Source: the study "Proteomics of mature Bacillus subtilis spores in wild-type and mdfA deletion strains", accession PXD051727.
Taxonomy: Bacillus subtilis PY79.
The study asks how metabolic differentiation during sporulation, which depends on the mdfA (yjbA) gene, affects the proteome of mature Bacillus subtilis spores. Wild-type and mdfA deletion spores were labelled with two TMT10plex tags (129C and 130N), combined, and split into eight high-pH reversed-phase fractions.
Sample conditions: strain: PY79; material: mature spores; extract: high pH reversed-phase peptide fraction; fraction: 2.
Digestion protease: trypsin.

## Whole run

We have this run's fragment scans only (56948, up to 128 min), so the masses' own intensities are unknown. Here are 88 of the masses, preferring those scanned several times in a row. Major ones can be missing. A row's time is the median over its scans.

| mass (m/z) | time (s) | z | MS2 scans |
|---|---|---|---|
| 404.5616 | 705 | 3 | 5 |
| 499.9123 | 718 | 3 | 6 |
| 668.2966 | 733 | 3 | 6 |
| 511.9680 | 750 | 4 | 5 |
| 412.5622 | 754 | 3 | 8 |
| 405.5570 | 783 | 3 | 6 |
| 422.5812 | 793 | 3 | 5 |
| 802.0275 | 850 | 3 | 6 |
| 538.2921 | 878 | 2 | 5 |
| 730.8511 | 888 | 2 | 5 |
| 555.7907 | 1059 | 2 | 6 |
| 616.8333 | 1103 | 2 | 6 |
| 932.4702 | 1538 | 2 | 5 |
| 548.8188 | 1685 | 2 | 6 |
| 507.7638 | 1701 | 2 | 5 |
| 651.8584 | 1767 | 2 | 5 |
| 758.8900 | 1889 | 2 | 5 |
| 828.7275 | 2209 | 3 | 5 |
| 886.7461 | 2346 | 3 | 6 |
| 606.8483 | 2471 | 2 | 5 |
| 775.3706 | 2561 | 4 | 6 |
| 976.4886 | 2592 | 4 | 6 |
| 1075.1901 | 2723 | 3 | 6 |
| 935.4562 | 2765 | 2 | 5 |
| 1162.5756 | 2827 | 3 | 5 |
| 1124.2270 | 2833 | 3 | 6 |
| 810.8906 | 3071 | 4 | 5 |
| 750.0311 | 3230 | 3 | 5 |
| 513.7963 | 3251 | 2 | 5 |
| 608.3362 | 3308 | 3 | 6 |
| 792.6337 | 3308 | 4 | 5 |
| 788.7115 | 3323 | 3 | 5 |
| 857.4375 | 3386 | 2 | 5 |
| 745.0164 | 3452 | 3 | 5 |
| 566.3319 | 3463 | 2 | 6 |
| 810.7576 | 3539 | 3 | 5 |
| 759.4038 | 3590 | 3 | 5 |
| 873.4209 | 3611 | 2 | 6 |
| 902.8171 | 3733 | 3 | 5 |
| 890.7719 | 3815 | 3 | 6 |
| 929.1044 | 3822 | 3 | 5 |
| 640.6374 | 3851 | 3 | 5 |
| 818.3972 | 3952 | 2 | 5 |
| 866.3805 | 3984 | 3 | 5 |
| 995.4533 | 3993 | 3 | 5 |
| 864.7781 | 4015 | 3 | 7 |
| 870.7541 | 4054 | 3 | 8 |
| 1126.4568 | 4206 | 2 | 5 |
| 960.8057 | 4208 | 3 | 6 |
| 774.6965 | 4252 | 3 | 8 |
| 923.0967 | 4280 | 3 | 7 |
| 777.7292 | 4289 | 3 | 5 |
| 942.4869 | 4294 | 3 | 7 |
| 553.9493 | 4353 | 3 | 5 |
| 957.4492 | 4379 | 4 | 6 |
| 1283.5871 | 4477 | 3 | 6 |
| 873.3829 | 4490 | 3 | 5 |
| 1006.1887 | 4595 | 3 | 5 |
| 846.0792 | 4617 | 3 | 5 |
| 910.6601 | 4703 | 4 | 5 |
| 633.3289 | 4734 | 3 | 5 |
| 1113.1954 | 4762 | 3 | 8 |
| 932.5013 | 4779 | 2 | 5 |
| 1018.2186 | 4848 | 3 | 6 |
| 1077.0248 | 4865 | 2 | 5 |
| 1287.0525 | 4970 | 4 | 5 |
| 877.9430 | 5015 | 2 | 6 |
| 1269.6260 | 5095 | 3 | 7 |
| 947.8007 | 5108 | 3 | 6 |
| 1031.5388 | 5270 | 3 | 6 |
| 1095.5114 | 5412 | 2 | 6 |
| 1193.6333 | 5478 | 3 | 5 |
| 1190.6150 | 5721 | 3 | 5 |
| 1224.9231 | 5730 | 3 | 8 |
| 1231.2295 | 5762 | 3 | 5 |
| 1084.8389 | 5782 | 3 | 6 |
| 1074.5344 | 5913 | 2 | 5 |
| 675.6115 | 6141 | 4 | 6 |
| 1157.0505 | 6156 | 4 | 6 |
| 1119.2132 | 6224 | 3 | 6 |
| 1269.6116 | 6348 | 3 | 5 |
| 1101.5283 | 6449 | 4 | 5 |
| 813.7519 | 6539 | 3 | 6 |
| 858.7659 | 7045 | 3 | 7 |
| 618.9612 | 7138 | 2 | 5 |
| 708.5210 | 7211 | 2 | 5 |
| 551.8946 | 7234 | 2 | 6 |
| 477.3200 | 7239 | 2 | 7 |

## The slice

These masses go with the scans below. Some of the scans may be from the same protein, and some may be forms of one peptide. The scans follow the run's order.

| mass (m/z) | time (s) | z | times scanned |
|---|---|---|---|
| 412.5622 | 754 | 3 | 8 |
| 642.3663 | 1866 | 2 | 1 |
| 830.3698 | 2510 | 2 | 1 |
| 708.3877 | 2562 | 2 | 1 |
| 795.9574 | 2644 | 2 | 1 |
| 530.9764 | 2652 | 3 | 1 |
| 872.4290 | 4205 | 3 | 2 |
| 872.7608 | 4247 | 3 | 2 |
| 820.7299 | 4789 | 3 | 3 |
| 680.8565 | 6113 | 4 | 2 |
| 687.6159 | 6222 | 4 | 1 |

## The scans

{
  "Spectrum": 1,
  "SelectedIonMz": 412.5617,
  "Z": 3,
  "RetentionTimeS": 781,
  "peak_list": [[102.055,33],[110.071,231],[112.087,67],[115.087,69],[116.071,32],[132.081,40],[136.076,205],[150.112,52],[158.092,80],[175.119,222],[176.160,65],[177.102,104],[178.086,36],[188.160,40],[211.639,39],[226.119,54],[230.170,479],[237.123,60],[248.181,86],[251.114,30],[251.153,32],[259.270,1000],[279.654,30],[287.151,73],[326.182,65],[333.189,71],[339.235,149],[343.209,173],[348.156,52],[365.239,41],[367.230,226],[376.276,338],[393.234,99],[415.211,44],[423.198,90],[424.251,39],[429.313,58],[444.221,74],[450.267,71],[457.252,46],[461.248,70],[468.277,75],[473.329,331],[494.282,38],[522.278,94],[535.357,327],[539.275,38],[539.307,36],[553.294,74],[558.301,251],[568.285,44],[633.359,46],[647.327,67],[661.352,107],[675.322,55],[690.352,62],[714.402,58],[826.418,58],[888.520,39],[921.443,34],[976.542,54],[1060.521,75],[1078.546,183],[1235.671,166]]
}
Candidate peptides:
* [+229.1629]-YERPQTGR (confident)
Protein: Histidine--tRNA ligase (hisS, O32039)
Fragment assignments: [(175.12, "y(1)"), (333.19, "y(3)"), (461.25, "y(4)"), (558.30, "y(5)"), (279.65, "y(5)^2"), (714.40, "y(6)"), (393.23, "b(1)"), (522.28, "b(2)"), (158.09, "y(1)-NH3"), (444.22, "y(4)-NH3"), (826.42, "y(7)-NH3"), (661.35, "b(3)-NH3"), (365.24, "a(1)"), (494.28, "a(2)"), (1235.67, "prec"), (102.06, "imm. E"), (112.09, "imm. R-NH3"), (136.08, "imm. Y"), (230.17, "intact tag")]

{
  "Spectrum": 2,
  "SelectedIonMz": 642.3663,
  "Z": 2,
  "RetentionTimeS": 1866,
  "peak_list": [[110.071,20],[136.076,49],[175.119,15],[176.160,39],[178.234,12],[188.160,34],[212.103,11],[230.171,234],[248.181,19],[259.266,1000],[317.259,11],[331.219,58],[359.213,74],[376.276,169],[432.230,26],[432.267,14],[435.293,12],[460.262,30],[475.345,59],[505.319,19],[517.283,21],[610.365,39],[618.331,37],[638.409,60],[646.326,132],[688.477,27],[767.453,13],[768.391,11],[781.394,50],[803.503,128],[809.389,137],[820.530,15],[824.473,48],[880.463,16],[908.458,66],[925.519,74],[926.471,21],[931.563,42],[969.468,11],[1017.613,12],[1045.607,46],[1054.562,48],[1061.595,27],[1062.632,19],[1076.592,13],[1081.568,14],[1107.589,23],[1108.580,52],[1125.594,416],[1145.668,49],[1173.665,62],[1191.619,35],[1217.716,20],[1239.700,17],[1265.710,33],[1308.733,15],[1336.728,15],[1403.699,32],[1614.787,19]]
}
Candidate peptides:
* [+229.1629]-ETGEYVK[+229.1629] (confident)
Protein: Uncharacterized phosphatase PhoE (phoE, O07617)
Fragment assignments: [(376.28, "y(1)"), (475.35, "y(2)"), (638.41, "y(3)"), (767.45, "y(4)"), (824.47, "y(5)"), (925.52, "y(6)"), (359.21, "b(1)"), (460.26, "b(2)"), (517.28, "b(3)"), (646.33, "b(4)"), (809.39, "b(5)"), (908.46, "b(6)"), (331.22, "a(1)"), (432.27, "a(2)"), (618.33, "a(4)"), (781.39, "a(5)"), (880.46, "a(6)"), (136.08, "imm. Y"), (230.17, "intact tag")]

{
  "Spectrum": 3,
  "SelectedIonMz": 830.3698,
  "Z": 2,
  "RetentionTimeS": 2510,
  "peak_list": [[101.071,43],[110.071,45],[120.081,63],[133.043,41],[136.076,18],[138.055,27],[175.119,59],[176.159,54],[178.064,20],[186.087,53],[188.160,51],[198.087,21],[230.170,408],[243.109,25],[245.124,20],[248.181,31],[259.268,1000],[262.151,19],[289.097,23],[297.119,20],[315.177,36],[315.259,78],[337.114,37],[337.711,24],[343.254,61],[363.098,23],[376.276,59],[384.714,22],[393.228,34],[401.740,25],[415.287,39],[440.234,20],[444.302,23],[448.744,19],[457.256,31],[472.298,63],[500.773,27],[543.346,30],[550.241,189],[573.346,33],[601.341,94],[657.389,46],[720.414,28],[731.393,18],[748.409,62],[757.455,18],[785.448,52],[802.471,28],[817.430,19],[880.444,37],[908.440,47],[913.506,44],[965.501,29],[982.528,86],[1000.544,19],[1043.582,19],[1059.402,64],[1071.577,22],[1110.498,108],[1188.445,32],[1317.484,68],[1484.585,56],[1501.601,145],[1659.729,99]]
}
Candidate peptides:
* [+229.1629]-IEEFC[+57.0215]SDC[+57.0215]QSR (confident)
Protein: Histidine--tRNA ligase (hisS, O32039)
Fragment assignments: [(175.12, "y(1)"), (262.15, "y(2)"), (550.24, "y(4)"), (1059.40, "y(8)"), (1188.45, "y(9)"), (1317.48, "y(10)"), (343.25, "b(1)"), (472.30, "b(2)"), (601.34, "b(3)"), (748.41, "b(4)"), (908.44, "b(5)"), (1110.50, "b(7)"), (245.12, "y(2)-NH3"), (315.26, "a(1)"), (444.30, "a(2)"), (573.35, "a(3)"), (720.41, "a(4)"), (880.44, "a(5)"), (1659.73, "prec"), (363.10, "int. C[+57.0215]SD"), (101.07, "imm. Q"), (120.08, "imm. F"), (133.04, "imm. C(cam)"), (230.17, "intact tag")]

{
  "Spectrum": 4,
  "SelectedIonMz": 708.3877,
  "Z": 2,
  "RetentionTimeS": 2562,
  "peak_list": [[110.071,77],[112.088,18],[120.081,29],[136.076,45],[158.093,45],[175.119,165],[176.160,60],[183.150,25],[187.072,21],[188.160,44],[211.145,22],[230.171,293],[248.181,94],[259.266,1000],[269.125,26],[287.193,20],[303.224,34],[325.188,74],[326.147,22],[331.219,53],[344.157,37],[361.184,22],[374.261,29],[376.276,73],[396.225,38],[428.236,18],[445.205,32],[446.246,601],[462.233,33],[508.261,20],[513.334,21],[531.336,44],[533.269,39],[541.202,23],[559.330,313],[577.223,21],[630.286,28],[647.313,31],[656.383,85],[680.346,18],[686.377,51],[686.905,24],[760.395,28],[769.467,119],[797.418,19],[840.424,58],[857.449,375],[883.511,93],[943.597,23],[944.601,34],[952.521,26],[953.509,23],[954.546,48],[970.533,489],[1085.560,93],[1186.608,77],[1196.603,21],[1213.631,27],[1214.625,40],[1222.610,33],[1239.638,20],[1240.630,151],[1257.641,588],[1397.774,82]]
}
Candidate peptides:
* [+229.1629]-TDIPLNATGER (confident)
Protein: Uncharacterized phosphatase PhoE (phoE, O07617)
Fragment assignments: [(175.12, "y(1)"), (361.18, "y(3)"), (462.23, "y(4)"), (533.27, "y(5)"), (647.31, "y(6)"), (760.40, "y(7)"), (857.45, "y(8)"), (970.53, "y(9)"), (1085.56, "y(10)"), (331.22, "b(1)"), (446.25, "b(2)"), (559.33, "b(3)"), (656.38, "b(4)"), (769.47, "b(5)"), (883.51, "b(6)"), (954.55, "b(7)"), (158.09, "y(1)-NH3"), (344.16, "y(3)-NH3"), (445.21, "y(4)-NH3"), (630.29, "y(6)-NH3"), (840.42, "y(8)-NH3"), (952.52, "y(9)-H2O"), (953.51, "y(9)-NH3"), (428.24, "b(2)-H2O"), (303.22, "a(1)"), (531.34, "a(3)"), (183.15, "int. IP-CO"), (187.07, "int. GE"), (211.15, "int. IP"), (325.19, "int. PLN"), (396.23, "int. PLNA"), (112.09, "imm. R-NH3"), (230.17, "intact tag")]

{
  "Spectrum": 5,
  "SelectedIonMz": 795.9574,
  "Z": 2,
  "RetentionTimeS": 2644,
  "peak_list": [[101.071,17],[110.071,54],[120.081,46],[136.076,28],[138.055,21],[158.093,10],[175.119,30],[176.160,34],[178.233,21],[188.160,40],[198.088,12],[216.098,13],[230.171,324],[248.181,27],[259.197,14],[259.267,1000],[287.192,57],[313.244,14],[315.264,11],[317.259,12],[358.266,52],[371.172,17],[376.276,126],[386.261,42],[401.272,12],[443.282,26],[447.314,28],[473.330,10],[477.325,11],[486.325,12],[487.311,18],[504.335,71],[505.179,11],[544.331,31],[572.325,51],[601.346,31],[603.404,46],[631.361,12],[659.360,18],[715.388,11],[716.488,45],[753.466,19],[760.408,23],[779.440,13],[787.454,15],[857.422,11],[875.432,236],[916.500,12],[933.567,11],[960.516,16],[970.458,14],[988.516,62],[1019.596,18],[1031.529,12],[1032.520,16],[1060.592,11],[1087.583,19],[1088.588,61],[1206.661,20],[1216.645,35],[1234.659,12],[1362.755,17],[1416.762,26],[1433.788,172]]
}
Candidate peptides:
* [+229.1629]-GVGESTDIVQK[+229.1629] (confident)
Protein: Histidine--tRNA ligase (hisS, O32039)
Fragment assignments: [(376.28, "y(1)"), (504.34, "y(2)"), (603.40, "y(3)"), (716.49, "y(4)"), (1019.60, "y(7)"), (287.19, "b(1)"), (386.26, "b(2)"), (443.28, "b(3)"), (572.33, "b(4)"), (659.36, "b(5)"), (760.41, "b(6)"), (875.43, "b(7)"), (988.52, "b(8)"), (1087.58, "b(9)"), (486.33, "y(2)-H2O"), (487.31, "y(2)-NH3"), (857.42, "b(7)-H2O"), (259.20, "a(1)"), (358.27, "a(2)"), (544.33, "a(4)"), (631.36, "a(5)"), (960.52, "a(8)"), (787.45, "prec-NH3^2"), (101.07, "imm. Q"), (230.17, "intact tag")]

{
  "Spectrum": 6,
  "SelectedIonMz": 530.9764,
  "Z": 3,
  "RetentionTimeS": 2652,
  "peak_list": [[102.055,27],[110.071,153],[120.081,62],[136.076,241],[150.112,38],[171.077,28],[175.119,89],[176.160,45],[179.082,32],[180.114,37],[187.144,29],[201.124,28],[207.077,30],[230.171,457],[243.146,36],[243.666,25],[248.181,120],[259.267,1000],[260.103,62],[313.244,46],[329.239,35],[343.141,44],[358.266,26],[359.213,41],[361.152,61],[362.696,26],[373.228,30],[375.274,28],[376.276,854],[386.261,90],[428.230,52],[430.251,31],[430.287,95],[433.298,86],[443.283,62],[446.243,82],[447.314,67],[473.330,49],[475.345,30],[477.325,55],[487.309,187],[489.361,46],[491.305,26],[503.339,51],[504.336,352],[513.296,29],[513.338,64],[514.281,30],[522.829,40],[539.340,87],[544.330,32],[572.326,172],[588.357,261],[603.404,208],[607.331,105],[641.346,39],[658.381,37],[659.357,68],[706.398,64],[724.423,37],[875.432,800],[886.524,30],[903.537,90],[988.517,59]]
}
The same neutral mass as scan 5, in a different charge state and at about the same time. Shared peaks include scan 5's b(3), b(4), b(5), b(7), b(8), y(1), y(2) and y(3).
Candidate peptides:
* [+229.1629]-GVGESTDIVQK[+229.1629] (confident)
Protein: Histidine--tRNA ligase (hisS, O32039)
Fragment assignments: [(376.28, "y(1)"), (504.34, "y(2)"), (603.40, "y(3)"), (386.26, "b(2)"), (443.28, "b(3)"), (572.33, "b(4)"), (659.36, "b(5)"), (875.43, "b(7)"), (988.52, "b(8)"), (487.31, "y(2)-NH3"), (641.35, "b(5)-H2O"), (358.27, "a(2)"), (544.33, "a(4)"), (102.06, "imm. E"), (230.17, "intact tag")]

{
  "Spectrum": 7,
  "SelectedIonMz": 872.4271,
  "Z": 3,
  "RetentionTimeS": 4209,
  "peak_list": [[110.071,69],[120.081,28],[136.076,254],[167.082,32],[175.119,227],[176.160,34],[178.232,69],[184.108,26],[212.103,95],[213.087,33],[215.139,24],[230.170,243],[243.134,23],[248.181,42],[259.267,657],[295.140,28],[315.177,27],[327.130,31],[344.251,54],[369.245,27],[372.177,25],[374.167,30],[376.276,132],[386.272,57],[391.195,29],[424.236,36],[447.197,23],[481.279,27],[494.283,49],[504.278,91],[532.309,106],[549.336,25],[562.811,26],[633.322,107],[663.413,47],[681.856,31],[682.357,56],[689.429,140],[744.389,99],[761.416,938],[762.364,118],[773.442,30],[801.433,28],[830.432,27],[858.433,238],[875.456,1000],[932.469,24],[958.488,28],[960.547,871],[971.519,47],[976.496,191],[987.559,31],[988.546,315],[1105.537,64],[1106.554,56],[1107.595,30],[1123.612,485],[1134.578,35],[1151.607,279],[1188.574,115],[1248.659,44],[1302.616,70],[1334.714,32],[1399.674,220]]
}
Candidate peptides:
* [+229.1629]-RYPDNIYPNM[+15.9949]ETLEELTDR at M+1 (probable)
Protein: Uncharacterized phosphatase PhoE (phoE, O07617)
Fragment assignments: [(175.12, "y(1)"), (391.20, "y(3)"), (504.28, "y(4)"), (633.32, "y(5)"), (762.36, "y(6)"), (976.50, "y(8)"), (1105.54, "y(9)"), (386.27, "b(1)"), (549.34, "b(2)"), (761.42, "b(4)"), (875.46, "b(5)"), (988.55, "b(6)"), (1151.61, "b(7)"), (1248.66, "b(8)"), (681.86, "b(9)^2"), (374.17, "y(3)-NH3"), (958.49, "y(8)-H2O"), (1188.57, "y(10)-CH4SO"), (1302.62, "y(11)-CH4SO"), (1399.67, "y(12)-CH4SO"), (532.31, "b(2)-NH3"), (744.39, "b(4)-NH3"), (858.43, "b(5)-NH3"), (971.52, "b(6)-NH3"), (1134.58, "b(7)-NH3"), (960.55, "a(6)"), (1123.61, "a(7)"), (184.11, "int. PN-CO"), (212.10, "int. PN"), (213.09, "int. PD"), (215.14, "int. TL"), (243.13, "int. LE"), (327.13, "int. PDN"), (372.18, "int. LEE"), (136.08, "imm. Y"), (230.17, "intact tag"), (682.36, "b(9)^2 13C")]

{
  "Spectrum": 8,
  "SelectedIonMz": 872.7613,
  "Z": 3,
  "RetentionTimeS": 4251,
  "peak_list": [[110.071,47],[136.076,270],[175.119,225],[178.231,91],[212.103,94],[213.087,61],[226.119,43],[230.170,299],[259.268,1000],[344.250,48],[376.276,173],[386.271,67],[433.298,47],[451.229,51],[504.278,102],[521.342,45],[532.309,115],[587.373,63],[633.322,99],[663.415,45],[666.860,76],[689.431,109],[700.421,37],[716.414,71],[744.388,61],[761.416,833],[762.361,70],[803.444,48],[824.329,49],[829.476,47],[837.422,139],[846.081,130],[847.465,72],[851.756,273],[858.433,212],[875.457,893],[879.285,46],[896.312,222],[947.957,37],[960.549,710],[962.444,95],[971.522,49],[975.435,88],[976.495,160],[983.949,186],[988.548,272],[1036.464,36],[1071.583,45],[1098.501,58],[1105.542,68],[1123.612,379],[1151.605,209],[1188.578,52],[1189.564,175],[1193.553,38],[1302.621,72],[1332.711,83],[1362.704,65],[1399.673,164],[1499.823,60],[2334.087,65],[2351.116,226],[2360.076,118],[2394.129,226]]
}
Candidate peptides:
* [+229.1629]-RYPDNIYPNM[+15.9949]ETLEELTDR at M+2 (probable)
Protein: Uncharacterized phosphatase PhoE (phoE, O07617)
Fragment assignments: [(175.12, "y(1)"), (504.28, "y(4)"), (633.32, "y(5)"), (762.36, "y(6)"), (976.50, "y(8)"), (1105.54, "y(9)"), (386.27, "b(1)"), (761.42, "b(4)"), (875.46, "b(5)"), (988.55, "b(6)"), (1151.61, "b(7)"), (1362.70, "b(9)"), (1188.58, "y(10)-CH4SO"), (1302.62, "y(11)-CH4SO"), (1399.67, "y(12)-CH4SO"), (532.31, "b(2)-NH3"), (744.39, "b(4)-NH3"), (858.43, "b(5)-NH3"), (971.52, "b(6)-NH3"), (521.34, "a(2)"), (847.47, "a(5)"), (960.55, "a(6)"), (1123.61, "a(7)"), (136.08, "imm. Y"), (230.17, "intact tag")]

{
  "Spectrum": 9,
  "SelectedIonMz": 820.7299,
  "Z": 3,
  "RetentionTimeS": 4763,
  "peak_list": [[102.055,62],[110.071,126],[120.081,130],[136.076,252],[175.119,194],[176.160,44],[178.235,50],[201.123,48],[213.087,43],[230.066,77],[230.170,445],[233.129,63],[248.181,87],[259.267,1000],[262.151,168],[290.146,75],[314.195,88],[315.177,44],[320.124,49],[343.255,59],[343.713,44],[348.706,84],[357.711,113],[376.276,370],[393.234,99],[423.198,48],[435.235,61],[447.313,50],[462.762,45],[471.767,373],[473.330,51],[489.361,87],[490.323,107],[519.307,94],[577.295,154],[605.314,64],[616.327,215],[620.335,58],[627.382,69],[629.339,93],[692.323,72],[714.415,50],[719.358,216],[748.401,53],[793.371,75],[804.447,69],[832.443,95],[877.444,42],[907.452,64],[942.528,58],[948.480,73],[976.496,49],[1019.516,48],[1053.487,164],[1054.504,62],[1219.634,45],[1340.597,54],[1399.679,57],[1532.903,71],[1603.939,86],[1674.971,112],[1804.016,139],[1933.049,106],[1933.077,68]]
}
Candidate peptides:
* [+229.1629]-YPDNIYPNM[+15.9949]ETLEELTDR at M+2 (likely)
Protein: Uncharacterized phosphatase PhoE (phoE, O07617), if the peptide is right
Fragment assignments: [(175.12, "y(1)"), (290.15, "y(2)"), (976.50, "y(8)"), (393.23, "b(1)"), (605.31, "b(3)"), (719.36, "b(4)"), (832.44, "b(5)"), (1399.68, "y(12)-CH4SO"), (804.45, "a(5)"), (102.06, "imm. E"), (136.08, "imm. Y"), (230.17, "intact tag")]

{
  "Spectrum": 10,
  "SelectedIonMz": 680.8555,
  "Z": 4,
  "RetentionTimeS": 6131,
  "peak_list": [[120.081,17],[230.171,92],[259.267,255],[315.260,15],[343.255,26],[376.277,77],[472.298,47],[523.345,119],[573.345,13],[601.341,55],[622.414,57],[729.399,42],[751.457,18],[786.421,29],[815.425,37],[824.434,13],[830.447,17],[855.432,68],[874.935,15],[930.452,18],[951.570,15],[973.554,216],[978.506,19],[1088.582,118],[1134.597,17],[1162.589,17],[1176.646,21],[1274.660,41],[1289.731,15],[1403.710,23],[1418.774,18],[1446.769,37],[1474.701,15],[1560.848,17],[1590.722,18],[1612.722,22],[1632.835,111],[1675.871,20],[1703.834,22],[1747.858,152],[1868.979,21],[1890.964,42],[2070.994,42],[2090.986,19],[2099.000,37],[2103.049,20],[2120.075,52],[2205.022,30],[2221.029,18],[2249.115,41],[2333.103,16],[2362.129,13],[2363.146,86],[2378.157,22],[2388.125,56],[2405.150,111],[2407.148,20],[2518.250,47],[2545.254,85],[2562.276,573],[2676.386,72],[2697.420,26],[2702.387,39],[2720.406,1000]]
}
Candidate peptides:
* [+229.1629]-IEGQT[+79.9663]PSGVLEADYLSEVFK[+229.1629] (possible)
* [+229.1629]-IEGQTPSGVLEADY[+79.9663]LSEVFK[+229.1629] (unlikely)
Same sequence; the site is what is uncertain.
Protein: a variant or close relative of Spore coat protein B (cotB, P07789), if the peptide is right
Fragment assignments under the best match: [(376.28, "y(1)"), (523.35, "y(2)"), (622.41, "y(3)"), (751.46, "y(4)"), (951.57, "y(6)"), (2249.12, "y(18)"), (2378.16, "y(19)"), (343.26, "b(1)"), (472.30, "b(2)"), (2099.00, "b(17)"), (1474.70, "b(12)-NH3"), (315.26, "a(1)"), (2070.99, "a(17)"), (2720.41, "prec"), (120.08, "imm. F"), (230.17, "intact tag")]

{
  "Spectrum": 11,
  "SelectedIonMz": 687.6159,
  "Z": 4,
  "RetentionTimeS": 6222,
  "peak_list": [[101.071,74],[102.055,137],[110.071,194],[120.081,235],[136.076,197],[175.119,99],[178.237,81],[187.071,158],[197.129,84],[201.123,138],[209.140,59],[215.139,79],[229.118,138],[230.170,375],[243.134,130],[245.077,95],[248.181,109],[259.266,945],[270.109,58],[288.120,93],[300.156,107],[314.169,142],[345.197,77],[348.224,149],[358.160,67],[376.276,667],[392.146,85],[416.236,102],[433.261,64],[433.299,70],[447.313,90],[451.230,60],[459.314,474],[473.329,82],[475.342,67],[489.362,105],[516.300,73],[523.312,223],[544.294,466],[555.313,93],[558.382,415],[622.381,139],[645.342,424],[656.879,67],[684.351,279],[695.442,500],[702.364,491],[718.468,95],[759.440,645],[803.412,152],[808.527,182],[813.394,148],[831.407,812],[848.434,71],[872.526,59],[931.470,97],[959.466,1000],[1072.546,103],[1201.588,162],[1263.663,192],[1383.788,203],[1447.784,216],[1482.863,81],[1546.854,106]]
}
Candidate peptides:
* [+229.1629]-DAQTGEQIEVALDEFIHVM[+15.9949]K[+229.1629] (confident)
Protein: Histidine--tRNA ligase (hisS, O32039)
Fragment assignments: [(376.28, "y(1)"), (523.31, "y(2)"), (622.38, "y(3)"), (759.44, "y(4)"), (872.53, "y(5)"), (1263.66, "y(8)"), (1447.78, "y(10)"), (1546.85, "y(11)"), (345.20, "b(1)"), (416.24, "b(2)"), (544.29, "b(3)"), (645.34, "b(4)"), (702.36, "b(5)"), (831.41, "b(6)"), (959.47, "b(7)"), (1072.55, "b(8)"), (1201.59, "b(9)"), (459.31, "y(2)-CH4SO"), (558.38, "y(3)-CH4SO"), (695.44, "y(4)-CH4SO"), (808.53, "y(5)-CH4SO"), (1383.79, "y(10)-CH4SO"), (1482.86, "y(11)-CH4SO"), (684.35, "b(5)-H2O"), (813.39, "b(6)-H2O"), (516.30, "a(3)"), (803.41, "a(6)"), (931.47, "a(7)"), (187.07, "int. GE"), (201.12, "int. EV-CO"), (215.14, "int. IE-CO"), (229.12, "int. EV"), (243.13, "int. IE"), (245.08, "int. DE"), (270.11, "int. TGE-H2O"), (288.12, "int. TGE"), (300.16, "int. EVA"), (358.16, "int. LDE"), (392.15, "int. DEF"), (101.07, "imm. Q"), (102.06, "imm. E"), (110.07, "imm. H"), (120.08, "imm. F"), (230.17, "intact tag")]

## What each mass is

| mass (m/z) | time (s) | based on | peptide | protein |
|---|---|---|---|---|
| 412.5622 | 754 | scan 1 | [+229.1629]-YERPQTGR | hisS |
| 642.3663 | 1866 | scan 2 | [+229.1629]-ETGEYVK[+229.1629] | phoE |
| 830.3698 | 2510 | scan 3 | [+229.1629]-IEEFC[+57.0215]SDC[+57.0215]QSR | hisS |
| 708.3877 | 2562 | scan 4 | [+229.1629]-TDIPLNATGER | phoE |
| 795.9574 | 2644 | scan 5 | [+229.1629]-GVGESTDIVQK[+229.1629] | hisS |
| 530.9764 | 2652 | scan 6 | [+229.1629]-GVGESTDIVQK[+229.1629] | hisS |
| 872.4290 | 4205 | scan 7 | [+229.1629]-RYPDNIYPNM[+15.9949]ETLEELTDR at M+1 | phoE |
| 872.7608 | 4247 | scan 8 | [+229.1629]-RYPDNIYPNM[+15.9949]ETLEELTDR at M+2 | phoE |
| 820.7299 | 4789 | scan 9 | [+229.1629]-YPDNIYPNM[+15.9949]ETLEELTDR at M+2 (uncertain) | phoE, if the peptide is right |
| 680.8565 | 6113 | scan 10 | [+229.1629]-IEGQT[+79.9663]PSGVLEADYLSEVFK[+229.1629] (only a guess) | a variant or close relative of cotB, if the peptide is right |
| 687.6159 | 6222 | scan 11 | [+229.1629]-DAQTGEQIEVALDEFIHVM[+15.9949]K[+229.1629] | hisS |

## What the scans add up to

- Scans 1, 3, 5, 6 and 11: 4 peptides of Histidine--tRNA ligase (hisS, O32039). These scans cover residues 53-63, 114-121, 188-198 and 400-419 of its 424 residues.
- Scans 2, 4, 7 and 8: 3 peptides of Uncharacterized phosphatase PhoE (phoE, O07617). These scans cover residues 24-34, 38-44 and 99-117 of its 193 residues. Scan 9 may belong here too.